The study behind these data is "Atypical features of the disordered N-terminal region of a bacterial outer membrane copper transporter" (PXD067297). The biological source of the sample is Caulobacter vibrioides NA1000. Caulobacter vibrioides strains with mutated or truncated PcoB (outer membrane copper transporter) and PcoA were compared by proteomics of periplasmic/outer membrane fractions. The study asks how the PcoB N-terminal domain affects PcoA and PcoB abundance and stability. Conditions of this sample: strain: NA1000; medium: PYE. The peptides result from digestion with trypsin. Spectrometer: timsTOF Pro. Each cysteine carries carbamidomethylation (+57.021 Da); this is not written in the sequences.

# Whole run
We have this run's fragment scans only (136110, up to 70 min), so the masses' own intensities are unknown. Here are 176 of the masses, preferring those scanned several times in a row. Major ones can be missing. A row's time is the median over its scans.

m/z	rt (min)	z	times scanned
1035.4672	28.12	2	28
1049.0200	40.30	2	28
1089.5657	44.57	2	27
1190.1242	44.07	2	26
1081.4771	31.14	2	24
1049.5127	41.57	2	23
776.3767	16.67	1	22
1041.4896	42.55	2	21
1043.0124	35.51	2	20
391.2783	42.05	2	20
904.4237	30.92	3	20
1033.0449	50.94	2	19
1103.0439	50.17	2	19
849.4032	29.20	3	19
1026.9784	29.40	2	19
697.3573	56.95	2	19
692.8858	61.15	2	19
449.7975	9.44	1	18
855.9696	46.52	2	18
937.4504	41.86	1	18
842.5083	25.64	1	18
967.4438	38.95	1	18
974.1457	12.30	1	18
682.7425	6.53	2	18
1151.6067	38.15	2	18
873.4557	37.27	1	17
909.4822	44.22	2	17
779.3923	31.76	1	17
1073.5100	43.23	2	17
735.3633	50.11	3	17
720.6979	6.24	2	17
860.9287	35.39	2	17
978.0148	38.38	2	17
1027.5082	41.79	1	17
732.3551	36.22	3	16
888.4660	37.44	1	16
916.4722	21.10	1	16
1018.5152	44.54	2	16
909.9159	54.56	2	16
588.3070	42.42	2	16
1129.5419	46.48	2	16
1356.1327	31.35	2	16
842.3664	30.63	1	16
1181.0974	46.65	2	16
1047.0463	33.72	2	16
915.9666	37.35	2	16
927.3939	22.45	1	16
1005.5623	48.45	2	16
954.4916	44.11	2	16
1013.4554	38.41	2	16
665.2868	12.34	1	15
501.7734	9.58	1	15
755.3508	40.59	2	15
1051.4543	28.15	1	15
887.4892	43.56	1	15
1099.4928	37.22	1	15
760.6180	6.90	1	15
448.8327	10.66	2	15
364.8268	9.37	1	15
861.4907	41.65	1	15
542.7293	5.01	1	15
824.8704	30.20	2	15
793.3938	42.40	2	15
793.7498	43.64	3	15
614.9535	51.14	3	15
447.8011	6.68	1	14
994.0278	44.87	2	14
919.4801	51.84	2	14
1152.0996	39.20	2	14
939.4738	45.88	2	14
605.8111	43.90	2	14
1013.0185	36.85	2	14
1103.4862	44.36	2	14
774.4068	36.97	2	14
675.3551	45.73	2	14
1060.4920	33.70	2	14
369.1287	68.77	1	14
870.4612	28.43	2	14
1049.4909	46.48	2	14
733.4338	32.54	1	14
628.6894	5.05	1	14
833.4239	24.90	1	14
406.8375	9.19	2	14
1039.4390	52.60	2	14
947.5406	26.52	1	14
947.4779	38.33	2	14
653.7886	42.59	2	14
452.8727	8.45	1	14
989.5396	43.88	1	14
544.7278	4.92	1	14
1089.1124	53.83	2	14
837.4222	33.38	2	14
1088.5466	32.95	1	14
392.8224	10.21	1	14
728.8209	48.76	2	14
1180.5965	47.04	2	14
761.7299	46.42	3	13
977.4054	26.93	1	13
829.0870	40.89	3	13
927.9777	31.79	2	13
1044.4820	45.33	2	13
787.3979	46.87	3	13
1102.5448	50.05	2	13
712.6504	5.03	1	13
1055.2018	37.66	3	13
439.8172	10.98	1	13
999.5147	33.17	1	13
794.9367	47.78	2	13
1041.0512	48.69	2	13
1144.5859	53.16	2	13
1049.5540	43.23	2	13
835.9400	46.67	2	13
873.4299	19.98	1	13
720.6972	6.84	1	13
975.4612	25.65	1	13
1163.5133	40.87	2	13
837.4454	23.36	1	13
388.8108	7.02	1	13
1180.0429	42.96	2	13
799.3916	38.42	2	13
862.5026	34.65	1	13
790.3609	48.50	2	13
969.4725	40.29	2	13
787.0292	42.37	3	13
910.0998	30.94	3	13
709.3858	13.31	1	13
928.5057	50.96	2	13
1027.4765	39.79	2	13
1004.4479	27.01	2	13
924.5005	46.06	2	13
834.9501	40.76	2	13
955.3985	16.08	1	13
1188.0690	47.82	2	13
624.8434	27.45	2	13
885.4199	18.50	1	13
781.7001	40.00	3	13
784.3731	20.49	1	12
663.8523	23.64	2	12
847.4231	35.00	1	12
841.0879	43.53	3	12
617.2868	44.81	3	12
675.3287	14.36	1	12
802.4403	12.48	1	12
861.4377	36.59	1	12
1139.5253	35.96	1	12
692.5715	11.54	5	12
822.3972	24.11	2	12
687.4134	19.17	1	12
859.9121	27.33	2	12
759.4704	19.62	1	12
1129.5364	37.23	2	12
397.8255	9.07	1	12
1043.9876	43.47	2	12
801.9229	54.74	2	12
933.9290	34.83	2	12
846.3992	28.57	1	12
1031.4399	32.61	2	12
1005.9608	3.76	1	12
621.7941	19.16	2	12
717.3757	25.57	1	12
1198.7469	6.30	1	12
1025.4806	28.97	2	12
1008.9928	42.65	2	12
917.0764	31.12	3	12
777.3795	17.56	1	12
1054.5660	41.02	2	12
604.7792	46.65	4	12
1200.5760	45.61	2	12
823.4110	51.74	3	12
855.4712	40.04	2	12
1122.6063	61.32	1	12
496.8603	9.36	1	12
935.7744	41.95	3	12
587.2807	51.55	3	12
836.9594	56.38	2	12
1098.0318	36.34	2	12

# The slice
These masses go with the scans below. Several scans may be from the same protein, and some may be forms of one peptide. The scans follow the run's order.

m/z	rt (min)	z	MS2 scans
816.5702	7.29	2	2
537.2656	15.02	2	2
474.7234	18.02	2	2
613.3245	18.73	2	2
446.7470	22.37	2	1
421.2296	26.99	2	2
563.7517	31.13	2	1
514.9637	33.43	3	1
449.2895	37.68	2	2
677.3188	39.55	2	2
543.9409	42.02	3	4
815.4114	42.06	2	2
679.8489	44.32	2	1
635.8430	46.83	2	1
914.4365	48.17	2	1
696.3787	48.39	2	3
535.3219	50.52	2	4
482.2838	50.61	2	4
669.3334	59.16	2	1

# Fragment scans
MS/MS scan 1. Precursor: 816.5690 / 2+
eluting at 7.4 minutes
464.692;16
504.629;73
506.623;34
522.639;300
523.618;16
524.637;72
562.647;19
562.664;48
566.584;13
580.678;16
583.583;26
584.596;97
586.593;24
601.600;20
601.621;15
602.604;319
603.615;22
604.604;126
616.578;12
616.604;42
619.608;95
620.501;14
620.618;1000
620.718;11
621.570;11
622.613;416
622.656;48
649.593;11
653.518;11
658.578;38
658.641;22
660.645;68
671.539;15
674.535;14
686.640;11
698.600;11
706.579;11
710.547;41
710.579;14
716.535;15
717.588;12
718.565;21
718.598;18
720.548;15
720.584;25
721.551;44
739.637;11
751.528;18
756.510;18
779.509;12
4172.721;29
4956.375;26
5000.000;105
Assignments: no assignments
Proposed peptides: unassigned

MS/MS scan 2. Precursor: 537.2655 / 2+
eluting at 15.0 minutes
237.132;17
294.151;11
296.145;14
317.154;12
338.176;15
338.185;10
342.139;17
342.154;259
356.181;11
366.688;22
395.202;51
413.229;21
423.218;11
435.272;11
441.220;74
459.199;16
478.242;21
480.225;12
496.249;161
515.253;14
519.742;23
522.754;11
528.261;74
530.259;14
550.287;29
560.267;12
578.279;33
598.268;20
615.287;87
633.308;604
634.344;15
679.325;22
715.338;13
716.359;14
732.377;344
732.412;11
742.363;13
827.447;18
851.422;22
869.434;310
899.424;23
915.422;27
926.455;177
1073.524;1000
Assignments:
338.185: y2 +YR
395.202: y3 +G
496.249: y4 +T
633.308: y5 +H
317.154: y5 2+
732.377: y6 +V
366.688: y6 2+
869.434: y7 +H
926.455: y8 +G
342.154: b3 +FGH
441.220: b4 +V
578.279: b5 +H
679.325: b6 +T
899.424: b8 +GY
478.242: y4-H2O
715.338: y6-NH3
851.422: y7-H2O
423.218: b4-H2O
560.267: b5-H2O
413.229: a4
550.287: a5
528.261: parent-H2O 2+
1073.524: parent
237.132: HV internal
459.199: HTGY internal
Proposed peptides:
  FGHVHTGYR, 0.99

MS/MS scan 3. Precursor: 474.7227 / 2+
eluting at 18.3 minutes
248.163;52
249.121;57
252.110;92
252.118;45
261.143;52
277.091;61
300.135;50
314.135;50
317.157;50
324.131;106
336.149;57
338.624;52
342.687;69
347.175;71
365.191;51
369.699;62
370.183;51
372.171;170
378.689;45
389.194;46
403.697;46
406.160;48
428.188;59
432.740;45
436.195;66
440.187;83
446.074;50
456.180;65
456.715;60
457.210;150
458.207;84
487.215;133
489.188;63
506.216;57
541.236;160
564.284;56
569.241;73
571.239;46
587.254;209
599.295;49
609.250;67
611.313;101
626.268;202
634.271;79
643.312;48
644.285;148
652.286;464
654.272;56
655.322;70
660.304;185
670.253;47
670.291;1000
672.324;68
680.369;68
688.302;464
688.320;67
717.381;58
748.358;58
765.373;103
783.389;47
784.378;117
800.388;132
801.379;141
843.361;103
Assignments:
261.143: y2 +IE
587.254: b5
688.302: b6 +T
801.379: b7 +I
569.241: b5-H2O
670.291: b6-H2O
660.304: a6
440.187: SHNT internal
Proposed peptides:
  FSHNTTIE, 0.95

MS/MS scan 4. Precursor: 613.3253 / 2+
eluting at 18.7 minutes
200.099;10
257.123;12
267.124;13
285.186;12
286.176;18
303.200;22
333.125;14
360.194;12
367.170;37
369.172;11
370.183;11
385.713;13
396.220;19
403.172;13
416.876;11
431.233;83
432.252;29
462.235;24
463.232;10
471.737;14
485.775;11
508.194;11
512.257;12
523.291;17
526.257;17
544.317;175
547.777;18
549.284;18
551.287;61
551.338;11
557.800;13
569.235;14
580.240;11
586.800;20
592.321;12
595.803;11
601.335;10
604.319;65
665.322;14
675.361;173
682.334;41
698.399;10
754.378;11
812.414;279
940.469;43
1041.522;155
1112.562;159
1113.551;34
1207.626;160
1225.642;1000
Assignments:
360.194: y3 +QGR
431.233: y4 +A
544.317: y5 +I
675.361: y6 +M
812.414: y7 +H
940.469: y8 +Q
1041.522: y9 +T
1112.562: y10 +A
286.176: b3 +LAT
551.287: b5 +QH
682.334: b6 +M
462.235: y8-NH3 2+
512.257: y9-H2O 2+
547.777: y10-H2O 2+
396.220: b4-H2O
604.319: parent-H2O 2+
1225.642: parent
257.123: AQG internal
367.170: TQH internal
Proposed peptides:
  LATQHMIAQGR, 0.99

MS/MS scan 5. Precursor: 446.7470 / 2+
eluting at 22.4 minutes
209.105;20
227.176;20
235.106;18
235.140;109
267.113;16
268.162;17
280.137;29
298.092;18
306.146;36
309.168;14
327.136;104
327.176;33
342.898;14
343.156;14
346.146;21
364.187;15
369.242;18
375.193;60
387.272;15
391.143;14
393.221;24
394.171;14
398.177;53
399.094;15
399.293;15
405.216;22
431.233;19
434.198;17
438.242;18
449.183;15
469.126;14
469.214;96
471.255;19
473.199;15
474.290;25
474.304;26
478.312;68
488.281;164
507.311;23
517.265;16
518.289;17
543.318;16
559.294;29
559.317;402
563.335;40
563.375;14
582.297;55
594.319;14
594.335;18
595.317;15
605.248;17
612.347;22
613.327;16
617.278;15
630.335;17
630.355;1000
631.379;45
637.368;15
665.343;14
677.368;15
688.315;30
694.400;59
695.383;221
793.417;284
Assignments:
375.193: y3 +AER
488.281: y4 +L
559.317: y5 +A
630.355: y6 +A
793.417: y7 +Y
471.255: y4-NH3
612.347: y6-H2O
613.327: y6-NH3
235.140: a2
235.106: YA internal
306.146: YAA internal
Proposed peptides:
  VYAALAER, 0.99

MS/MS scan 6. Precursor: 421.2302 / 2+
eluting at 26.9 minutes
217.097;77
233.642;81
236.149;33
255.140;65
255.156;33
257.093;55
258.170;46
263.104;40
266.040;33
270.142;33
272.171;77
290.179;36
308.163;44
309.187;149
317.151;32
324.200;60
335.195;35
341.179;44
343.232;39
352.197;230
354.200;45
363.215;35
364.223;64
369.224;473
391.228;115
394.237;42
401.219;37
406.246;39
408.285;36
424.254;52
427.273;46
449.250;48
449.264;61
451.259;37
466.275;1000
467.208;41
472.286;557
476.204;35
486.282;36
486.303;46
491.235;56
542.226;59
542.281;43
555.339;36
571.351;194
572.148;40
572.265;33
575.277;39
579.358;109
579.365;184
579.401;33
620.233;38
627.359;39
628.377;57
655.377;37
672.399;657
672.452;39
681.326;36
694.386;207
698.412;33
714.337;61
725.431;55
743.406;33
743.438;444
Assignments:
272.171: y2 +PR
369.224: y3 +P
466.275: y4 +P
233.642: y4 2+
579.358: y5 +L
694.386: y6 +D
263.104: b2 +FD
352.197: y3-NH3
449.250: y4-NH3
Proposed peptides:
  FDLPPPR, 0.99

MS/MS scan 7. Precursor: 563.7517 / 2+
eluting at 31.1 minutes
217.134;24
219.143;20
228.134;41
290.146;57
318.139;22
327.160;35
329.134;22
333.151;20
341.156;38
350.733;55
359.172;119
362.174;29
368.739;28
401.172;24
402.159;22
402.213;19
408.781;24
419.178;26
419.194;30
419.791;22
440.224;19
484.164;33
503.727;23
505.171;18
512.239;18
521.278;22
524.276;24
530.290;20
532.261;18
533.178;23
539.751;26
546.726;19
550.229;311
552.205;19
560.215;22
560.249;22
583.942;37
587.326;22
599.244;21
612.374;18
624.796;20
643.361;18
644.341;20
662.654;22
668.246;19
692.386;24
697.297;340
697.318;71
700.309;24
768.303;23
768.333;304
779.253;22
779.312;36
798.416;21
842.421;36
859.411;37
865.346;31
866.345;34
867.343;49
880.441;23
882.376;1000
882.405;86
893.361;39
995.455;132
Assignments:
290.146: y2 +DR
550.229: y4 +ME
697.297: y5 +F
768.333: y6 +A
882.376: y7 +N
995.455: y8 +I
359.172: b3 +MIN
402.159: y3-NH3
865.346: y7-NH3
560.249: b5-NH3
217.134: a2
228.134: IN internal
866.345: y7-NH3 M+1
Proposed peptides:
  MINAFMEDR, 0.99

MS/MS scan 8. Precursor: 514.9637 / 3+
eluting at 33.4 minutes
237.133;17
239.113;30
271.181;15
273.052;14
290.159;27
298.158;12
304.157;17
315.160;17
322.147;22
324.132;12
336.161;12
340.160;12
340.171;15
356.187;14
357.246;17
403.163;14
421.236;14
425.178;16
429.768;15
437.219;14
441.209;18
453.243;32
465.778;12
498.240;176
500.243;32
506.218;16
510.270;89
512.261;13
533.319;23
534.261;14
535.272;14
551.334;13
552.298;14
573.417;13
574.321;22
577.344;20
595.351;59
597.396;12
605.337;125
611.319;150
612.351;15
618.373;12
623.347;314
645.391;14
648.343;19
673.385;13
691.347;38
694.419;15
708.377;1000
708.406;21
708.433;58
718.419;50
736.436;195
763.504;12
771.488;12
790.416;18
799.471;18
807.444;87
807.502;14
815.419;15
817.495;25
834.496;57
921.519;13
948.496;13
Assignments:
304.157: y2 +ER
498.240: y4 +GH
611.319: y5 +L
708.377: y6 +P
807.444: y7 +V
239.113: b2 +TH
340.160: b3 +T
453.243: b4 +I
510.270: b5 +G
623.347: b6 +L
736.436: b7 +I
691.347: y6-NH3
790.416: y7-NH3
322.147: b3-H2O
605.337: b6-H2O
718.419: b7-H2O
817.495: b8-H2O
595.351: a6
708.433: a7
324.132: GHE internal
534.261: PLGHE internal
Proposed peptides:
  THTIGLIVPLGHER, 0.99

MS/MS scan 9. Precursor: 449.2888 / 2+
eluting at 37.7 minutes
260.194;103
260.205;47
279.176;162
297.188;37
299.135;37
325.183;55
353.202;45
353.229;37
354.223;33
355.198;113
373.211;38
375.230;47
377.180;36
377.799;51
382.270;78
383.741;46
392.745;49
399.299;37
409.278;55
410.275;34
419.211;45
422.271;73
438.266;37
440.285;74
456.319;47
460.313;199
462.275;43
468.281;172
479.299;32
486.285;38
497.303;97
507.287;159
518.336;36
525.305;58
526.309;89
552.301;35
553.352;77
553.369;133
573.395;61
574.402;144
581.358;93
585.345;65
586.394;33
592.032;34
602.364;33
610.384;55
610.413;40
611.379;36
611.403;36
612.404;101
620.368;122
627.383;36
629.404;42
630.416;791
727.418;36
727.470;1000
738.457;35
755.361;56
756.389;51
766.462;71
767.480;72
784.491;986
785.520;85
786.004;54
Assignments:
260.194: y2 +IK
460.313: y4 +SL
573.395: y5 +L
630.416: y6 +G
727.470: y7 +P
784.491: y8 +G
392.745: y8 2+
325.183: b4
438.266: b5 +L
525.305: b6 +S
612.404: y6-H2O
767.480: y8-NH3
383.741: y8-H2O 2+
507.287: b6-H2O
620.368: b7-H2O
410.275: a5
497.303: a6
440.285: parent-H2O 2+
355.198: PGLS internal
468.281: PGLSL internal
Proposed peptides:
  IGPGLSLIK, 0.99

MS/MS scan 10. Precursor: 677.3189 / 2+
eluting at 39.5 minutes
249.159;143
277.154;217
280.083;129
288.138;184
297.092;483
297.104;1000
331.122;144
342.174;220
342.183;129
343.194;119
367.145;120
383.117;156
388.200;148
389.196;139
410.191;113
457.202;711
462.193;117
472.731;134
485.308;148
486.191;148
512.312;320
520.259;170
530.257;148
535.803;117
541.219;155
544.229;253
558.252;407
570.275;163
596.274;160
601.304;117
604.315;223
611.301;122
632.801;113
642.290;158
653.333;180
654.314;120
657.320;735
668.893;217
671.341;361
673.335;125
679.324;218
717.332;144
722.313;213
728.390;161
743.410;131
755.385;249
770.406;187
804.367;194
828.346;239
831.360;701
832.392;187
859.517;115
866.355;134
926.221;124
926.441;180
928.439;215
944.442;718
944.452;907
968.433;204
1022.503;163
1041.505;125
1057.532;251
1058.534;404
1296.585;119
Assignments:
297.104: y2 +YD
410.191: y3 +I
288.138: b3 +GMV
717.332: b8
831.360: b9 +N
944.452: b10 +L
1057.532: b11 +I
642.290: b7-H2O
926.441: b10-H2O
331.122: TDGG internal
342.174: GGNL internal
Proposed peptides:
  GMVVTDGGNLIYD, 0.80

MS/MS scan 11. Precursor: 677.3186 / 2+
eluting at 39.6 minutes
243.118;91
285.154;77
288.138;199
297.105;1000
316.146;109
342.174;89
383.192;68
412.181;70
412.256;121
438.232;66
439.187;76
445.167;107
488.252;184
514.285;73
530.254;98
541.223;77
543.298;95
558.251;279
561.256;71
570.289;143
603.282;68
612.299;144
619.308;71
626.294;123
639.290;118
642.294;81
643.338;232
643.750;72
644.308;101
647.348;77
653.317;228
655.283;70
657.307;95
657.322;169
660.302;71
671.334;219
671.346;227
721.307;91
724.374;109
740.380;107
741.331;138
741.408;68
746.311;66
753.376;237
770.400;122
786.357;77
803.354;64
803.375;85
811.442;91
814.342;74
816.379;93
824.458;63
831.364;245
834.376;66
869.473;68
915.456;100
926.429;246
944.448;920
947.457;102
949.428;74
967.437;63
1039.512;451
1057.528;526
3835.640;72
Assignments:
297.105: y2 +YD
967.437: y9
288.138: b3 +GMV
488.252: b5 +VT
603.282: b6 +D
660.302: b7 +G
831.364: b9 +GN
944.448: b10 +L
1057.528: b11 +I
619.308: y5-H2O
949.428: y9-H2O
642.294: b7-H2O
814.342: b9-NH3
926.429: b10-H2O
1039.512: b11-H2O
803.375: a9
285.154: GNL internal
342.174: GGNL internal
Proposed peptides:
  GMVVTDGGNLIYD, 0.99

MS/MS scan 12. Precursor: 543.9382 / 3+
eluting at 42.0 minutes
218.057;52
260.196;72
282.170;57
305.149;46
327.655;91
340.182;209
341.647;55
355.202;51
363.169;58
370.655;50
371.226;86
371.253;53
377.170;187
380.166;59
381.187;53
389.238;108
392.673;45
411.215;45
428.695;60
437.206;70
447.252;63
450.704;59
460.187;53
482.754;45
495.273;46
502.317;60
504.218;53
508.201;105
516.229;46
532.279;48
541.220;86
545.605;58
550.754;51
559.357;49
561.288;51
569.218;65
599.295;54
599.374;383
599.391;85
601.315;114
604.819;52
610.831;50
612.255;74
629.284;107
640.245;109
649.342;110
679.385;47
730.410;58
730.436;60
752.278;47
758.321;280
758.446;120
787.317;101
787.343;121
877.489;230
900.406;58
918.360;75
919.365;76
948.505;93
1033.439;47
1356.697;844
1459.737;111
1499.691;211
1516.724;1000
Assignments:
260.196: y2 +IK
389.238: y3 +E
502.317: y4 +I
599.374: y5 +P
730.410: y6 +M
877.489: y7 +F
948.505: y8 +A
1356.697: y12
1516.724: y13 +C
341.647: b6 2+
377.170: b7 2+ +A
900.406: b8 +F
450.704: b8 2+
516.229: b9 2+ +M
371.226: y3-H2O
1499.691: y13-NH3
218.057: CG internal
Proposed peptides:
  LCGVDHAFMPIEIK, 0.99

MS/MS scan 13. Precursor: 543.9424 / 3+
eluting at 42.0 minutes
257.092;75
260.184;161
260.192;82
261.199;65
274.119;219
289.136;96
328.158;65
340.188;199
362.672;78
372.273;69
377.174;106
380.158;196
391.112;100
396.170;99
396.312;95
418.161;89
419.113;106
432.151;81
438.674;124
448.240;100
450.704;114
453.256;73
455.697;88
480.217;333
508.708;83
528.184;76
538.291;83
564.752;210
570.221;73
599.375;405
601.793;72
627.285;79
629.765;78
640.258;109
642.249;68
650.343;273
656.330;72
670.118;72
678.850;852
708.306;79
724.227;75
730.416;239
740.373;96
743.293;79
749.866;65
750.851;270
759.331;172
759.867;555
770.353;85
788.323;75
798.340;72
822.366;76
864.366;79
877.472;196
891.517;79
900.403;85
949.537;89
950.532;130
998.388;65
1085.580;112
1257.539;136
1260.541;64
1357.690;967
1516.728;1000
Same precursor as scan 12 and at about the same time. Recurring here: scan 12's b7 2+, b8, b8 2+, y5, y6 and y13.
Assignments:
599.375: y5
730.416: y6 +M
1085.580: y9 +HAF
650.343: y11 2+ +VD
678.850: y12 2+ +G
1516.728: y13 +C
274.119: b2 +LC
377.174: b7 2+
900.403: b8 +F
450.704: b8 2+
564.752: b10 2+ +MP
749.866: y13-H2O 2+
340.188: PIE internal
432.151: CGVD internal
Proposed peptides:
  LCGVDHAFMPIEIK, 0.99

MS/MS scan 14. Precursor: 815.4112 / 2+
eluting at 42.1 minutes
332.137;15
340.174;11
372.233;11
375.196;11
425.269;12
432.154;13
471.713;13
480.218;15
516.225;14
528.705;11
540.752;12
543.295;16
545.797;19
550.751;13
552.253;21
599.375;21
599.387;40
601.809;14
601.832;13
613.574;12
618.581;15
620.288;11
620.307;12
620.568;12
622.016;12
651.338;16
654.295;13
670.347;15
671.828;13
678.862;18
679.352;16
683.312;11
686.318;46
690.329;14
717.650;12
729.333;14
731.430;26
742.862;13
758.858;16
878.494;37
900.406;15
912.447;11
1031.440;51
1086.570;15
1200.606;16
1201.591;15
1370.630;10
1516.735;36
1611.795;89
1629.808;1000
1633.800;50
Same neutral mass as scan 13, at another charge and at about the same time. The peaks in common include scan 13's b8, y5, y12 2+ and y13.
Assignments:
599.375: y5
543.295: y9 2+
1200.606: y10 +D
678.862: y12 2+ +GV
1516.735: y13 +C
758.858: y13 2+
900.406: b8
1031.440: b9 +M
516.225: b9 2+
1370.630: b12 +PIE
670.347: y12-NH3 2+
1629.808: parent
Proposed peptides:
  LCGVDHAFMPIEIK, 0.85

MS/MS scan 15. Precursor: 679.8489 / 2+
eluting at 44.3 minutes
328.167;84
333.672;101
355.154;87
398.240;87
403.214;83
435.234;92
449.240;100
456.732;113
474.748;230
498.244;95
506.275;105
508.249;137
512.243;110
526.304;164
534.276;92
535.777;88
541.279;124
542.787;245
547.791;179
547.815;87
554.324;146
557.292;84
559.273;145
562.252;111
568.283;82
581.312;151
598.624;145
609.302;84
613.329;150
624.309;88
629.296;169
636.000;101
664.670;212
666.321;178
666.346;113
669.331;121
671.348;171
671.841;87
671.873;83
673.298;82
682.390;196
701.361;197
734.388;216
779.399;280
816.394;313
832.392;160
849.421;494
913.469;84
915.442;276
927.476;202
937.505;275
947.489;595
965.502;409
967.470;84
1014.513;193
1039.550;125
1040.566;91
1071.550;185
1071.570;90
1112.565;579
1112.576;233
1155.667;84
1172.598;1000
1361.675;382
Assignments:
701.361: y6
816.394: y7 +D
915.442: y8 +V
1014.513: y9 +V
1071.550: y10 +G
1172.598: y11 +T
965.502: b10
1112.576: b11 +F
613.329: b12 2+ +L
947.489: b10-H2O
547.791: b11-H2O 2+
937.505: a10
671.348: parent-NH3 2+
Proposed peptides:
  SVTGVVDHGLFLD, 0.99

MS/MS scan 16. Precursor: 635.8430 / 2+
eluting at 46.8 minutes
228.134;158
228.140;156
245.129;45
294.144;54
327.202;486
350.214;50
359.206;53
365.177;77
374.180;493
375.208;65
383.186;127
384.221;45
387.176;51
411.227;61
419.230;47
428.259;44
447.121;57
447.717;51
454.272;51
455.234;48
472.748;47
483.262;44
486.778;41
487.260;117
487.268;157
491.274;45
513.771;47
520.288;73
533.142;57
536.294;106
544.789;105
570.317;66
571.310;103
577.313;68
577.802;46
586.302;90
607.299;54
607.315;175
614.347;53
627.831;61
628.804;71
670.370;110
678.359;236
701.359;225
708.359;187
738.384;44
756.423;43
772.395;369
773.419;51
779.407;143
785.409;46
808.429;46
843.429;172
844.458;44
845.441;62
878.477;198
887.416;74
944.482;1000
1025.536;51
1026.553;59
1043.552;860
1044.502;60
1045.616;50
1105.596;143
Assignments:
374.180: y3 +HAF
487.268: y4 +I
701.359: y6 +DV
772.395: y7 +A
843.429: y8 +A
944.482: y9 +T
472.748: y9 2+
1043.552: y10 +V
586.302: y11 2+ +Q
228.134: b2 +VQ
327.202: b3 +V
570.317: b6 +TAA
1105.596: b11
1025.536: y10-H2O
577.313: y11-H2O 2+
577.802: y11-NH3 2+
411.227: b4-NH3
544.789: b11-NH3 2+
350.214: VIH internal
Proposed peptides:
  VQVTAADVIHAF, 0.99

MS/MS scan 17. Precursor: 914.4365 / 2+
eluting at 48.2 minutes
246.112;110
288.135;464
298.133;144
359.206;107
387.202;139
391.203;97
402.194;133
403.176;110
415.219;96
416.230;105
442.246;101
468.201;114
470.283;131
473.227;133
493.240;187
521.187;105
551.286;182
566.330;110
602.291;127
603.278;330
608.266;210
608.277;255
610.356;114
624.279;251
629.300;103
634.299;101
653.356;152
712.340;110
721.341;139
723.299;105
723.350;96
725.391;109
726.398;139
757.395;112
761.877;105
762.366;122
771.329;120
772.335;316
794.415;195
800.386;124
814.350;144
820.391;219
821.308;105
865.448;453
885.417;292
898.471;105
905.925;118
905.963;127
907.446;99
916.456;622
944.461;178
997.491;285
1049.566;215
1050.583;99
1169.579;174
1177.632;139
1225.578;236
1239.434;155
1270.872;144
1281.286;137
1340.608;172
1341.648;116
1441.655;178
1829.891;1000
Relative to scan 11, this peptide measures about 474.24 Da heavier. Recurring here: that scan's b3 and b6. Moved by the same mass: scan 11's y2 to 771.329 (y7 here), y9 to 1441.655 (y14 here).
Assignments:
493.240: y5
608.266: y6 +D
771.329: y7 +Y
997.491: y9 +LI
1225.578: y12 +GGN
1340.608: y13 +D
1441.655: y14 +T
721.341: y14 2+
820.391: y16 2+ +VV
288.135: b3 +GMV
387.202: b4 +V
603.278: b6 +TD
359.206: a4
905.925: parent-NH3 2+
Proposed peptides:
  GMVVTDGGNLIYDMASGK, 0.99
Probably mixed in: FCSSGLQAIATAANYVR (2+), giving y4 551.286, y7 794.415, y8 865.448, y10 1049.566

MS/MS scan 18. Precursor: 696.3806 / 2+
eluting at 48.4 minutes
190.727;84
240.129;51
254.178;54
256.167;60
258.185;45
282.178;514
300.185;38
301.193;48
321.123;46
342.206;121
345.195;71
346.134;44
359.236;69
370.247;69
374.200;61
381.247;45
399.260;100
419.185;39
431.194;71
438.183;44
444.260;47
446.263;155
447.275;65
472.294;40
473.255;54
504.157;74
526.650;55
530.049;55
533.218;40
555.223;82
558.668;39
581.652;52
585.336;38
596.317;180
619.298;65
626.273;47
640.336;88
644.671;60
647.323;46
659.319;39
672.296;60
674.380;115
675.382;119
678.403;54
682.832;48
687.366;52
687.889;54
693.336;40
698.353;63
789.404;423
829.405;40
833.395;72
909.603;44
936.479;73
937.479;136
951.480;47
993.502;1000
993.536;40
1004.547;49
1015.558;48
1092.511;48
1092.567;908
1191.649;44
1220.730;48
Assignments:
359.236: y3 +LAR
674.380: y6 +DIS
789.404: y7 +D
936.479: y8 +F
993.502: y9 +G
1092.567: y10 +V
1191.649: y11 +V
596.317: y11 2+
399.260: b4
833.395: b8
282.178: b3-H2O
381.247: b4-H2O
585.336: b6-H2O
687.366: parent-H2O 2+
256.167: VVG internal
Proposed peptides:
  ISVVGFDDISLAR, 0.99

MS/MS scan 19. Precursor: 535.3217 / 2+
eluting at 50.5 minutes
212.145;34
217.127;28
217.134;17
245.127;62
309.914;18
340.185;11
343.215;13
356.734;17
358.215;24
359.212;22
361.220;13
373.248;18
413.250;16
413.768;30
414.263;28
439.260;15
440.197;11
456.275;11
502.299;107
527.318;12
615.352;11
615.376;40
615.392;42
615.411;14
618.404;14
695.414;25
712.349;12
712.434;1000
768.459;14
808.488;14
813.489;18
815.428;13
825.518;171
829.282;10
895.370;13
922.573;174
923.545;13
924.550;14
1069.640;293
Assignments:
373.248: y3 +VVR
502.299: y4 +E
615.376: y5 +I
712.434: y6 +P
825.518: y7 +L
922.573: y8 +P
245.127: b2 +FP
358.215: b3 +L
695.414: y6-NH3
808.488: y7-NH3
217.134: a2
1069.640: parent
340.185: PIE internal
Proposed peptides:
  FPLPIEVVR, 0.99

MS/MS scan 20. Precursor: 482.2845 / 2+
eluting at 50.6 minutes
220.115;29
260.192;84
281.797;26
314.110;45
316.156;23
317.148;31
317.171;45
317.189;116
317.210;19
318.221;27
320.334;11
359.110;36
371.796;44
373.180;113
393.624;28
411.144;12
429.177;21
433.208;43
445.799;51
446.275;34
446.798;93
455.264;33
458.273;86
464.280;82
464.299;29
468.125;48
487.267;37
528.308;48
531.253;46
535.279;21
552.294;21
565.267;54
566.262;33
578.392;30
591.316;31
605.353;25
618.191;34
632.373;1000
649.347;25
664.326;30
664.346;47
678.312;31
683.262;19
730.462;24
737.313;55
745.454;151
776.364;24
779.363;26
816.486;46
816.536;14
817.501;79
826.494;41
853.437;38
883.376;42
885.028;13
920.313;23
Assignments:
260.192: y2 +LK
317.210: y3 +G
464.280: y4 +F
632.373: y6 +PA
745.454: y7 +L
816.486: y8 +A
373.180: PAFG internal
Proposed peptides:
  FALPAFGLK, 0.99

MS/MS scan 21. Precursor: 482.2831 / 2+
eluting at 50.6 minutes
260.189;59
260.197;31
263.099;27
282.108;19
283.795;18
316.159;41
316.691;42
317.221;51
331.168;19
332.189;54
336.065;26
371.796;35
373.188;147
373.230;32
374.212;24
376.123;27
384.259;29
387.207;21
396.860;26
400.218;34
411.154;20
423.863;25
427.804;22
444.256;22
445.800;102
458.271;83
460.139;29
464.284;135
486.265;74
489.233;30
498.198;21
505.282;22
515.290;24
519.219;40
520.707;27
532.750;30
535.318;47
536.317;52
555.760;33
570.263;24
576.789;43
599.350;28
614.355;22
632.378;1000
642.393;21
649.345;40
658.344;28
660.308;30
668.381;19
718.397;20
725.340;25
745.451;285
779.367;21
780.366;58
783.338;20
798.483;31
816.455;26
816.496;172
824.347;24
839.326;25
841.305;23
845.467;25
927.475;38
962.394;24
The same precursor as scan 20 and at about the same time. Shared peaks include scan 20's y2, y4, y6, y7 and y8.
Assignments:
260.197: y2 +LK
317.221: y3 +G
464.284: y4 +F
535.318: y5 +A
632.378: y6 +P
316.691: y6 2+
745.451: y7 +L
373.230: y7 2+
816.496: y8 +A
373.188: PAFG internal
Proposed peptides:
  FALPAFGLK, 0.99

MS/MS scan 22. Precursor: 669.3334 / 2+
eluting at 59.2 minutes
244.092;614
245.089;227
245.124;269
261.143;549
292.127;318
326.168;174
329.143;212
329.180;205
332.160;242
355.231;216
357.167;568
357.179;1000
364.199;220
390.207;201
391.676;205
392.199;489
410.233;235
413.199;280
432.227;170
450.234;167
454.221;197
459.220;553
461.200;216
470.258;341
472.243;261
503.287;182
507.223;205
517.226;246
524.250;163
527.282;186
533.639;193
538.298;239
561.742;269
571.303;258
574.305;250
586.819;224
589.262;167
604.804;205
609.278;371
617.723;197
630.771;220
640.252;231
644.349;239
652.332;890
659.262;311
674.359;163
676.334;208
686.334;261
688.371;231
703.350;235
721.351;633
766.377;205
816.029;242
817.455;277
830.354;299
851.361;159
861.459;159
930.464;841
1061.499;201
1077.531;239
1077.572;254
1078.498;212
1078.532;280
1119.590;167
Assignments:
261.143: y2 +LE
652.332: y5 +PFF
244.092: b2 +DQ
357.179: b3 +L
470.258: b4 +I
571.303: b5 +T
686.334: b6 +D
930.464: b8 +PF
1077.531: b9 +F
390.207: y3-H2O
766.377: b7-NH3
329.180: a3
355.231: QLI internal
461.200: TDPF internal
507.223: DPFF internal
1078.532: b9 M+1
Proposed peptides:
  DQLITDPFFLE, 0.99

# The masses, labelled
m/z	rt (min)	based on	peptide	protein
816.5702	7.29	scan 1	not assigned	-
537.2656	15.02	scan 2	FGHVHTGYR	rpiA
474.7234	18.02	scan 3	FSHNTTIE	coxB
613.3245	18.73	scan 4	LATQHMIAQGR	LacI-family transcriptional regulator SucR (A0A0H3C7J3)
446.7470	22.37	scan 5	VYAALAER	Lipid A biosynthesis lauroyl acyltransferase (A0A0H3C8T4)
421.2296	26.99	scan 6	FDLPPPR	rpiA
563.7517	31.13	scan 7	MINAFMEDR	Lipid A biosynthesis lauroyl acyltransferase (A0A0H3C8T4)
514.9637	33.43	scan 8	THTIGLIVPLGHER	LacI-family transcriptional regulator SucR (A0A0H3C7J3)
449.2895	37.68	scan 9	IGPGLSLIK	rpiA
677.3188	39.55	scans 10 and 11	GMVVTDGGNLIYD	rpiA
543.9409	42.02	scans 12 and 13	LCGVDHAFMPIEIK	coxB
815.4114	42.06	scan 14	LCGVDHAFMPIEIK	coxB
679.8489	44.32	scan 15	SVTGVVDHGLFLD	rpiA
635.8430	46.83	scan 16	VQVTAADVIHAF	coxB
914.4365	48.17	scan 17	GMVVTDGGNLIYDMASGK	rpiA
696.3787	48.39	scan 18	ISVVGFDDISLAR	LacI-family transcriptional regulator SucR (A0A0H3C7J3)
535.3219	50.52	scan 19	FPLPIEVVR	rpiA
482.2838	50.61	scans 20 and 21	FALPAFGLK	coxB
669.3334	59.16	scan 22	DQLITDPFFLE	LacI-family transcriptional regulator SucR (A0A0H3C7J3)

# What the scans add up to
- Scans 2, 6, 9, 11, 15, 17 and 19: 7 peptides of Ribose-5-phosphate isomerase A (rpiA, B8GYT0). These scans cover residues 86-94, 129-146, 154-160, 167-184 and 197-209 of its 227 residues. Scan 10 may belong here too.
- Scans 3, 12, 13, 14, 16, 20 and 21: 4 peptides of Cytochrome c oxidase subunit 2 (coxB, A0A0H3CF54). These scans cover residues 96-103, 194-213 and 241-254 of its 309 residues.
- Scans 4, 8, 18 and 22: 4 peptides of LacI-family transcriptional regulator SucR (CCNA_01195, A0A0H3C7J3). These scans cover residues 70-94, 182-192 and 282-294 of its 341 residues.
- Scans 5 and 7: 2 peptides of Lipid A biosynthesis lauroyl acyltransferase (CCNA_02333, A0A0H3C8T4). These scans cover residues 272-280 and 299-306 of its 314 residues.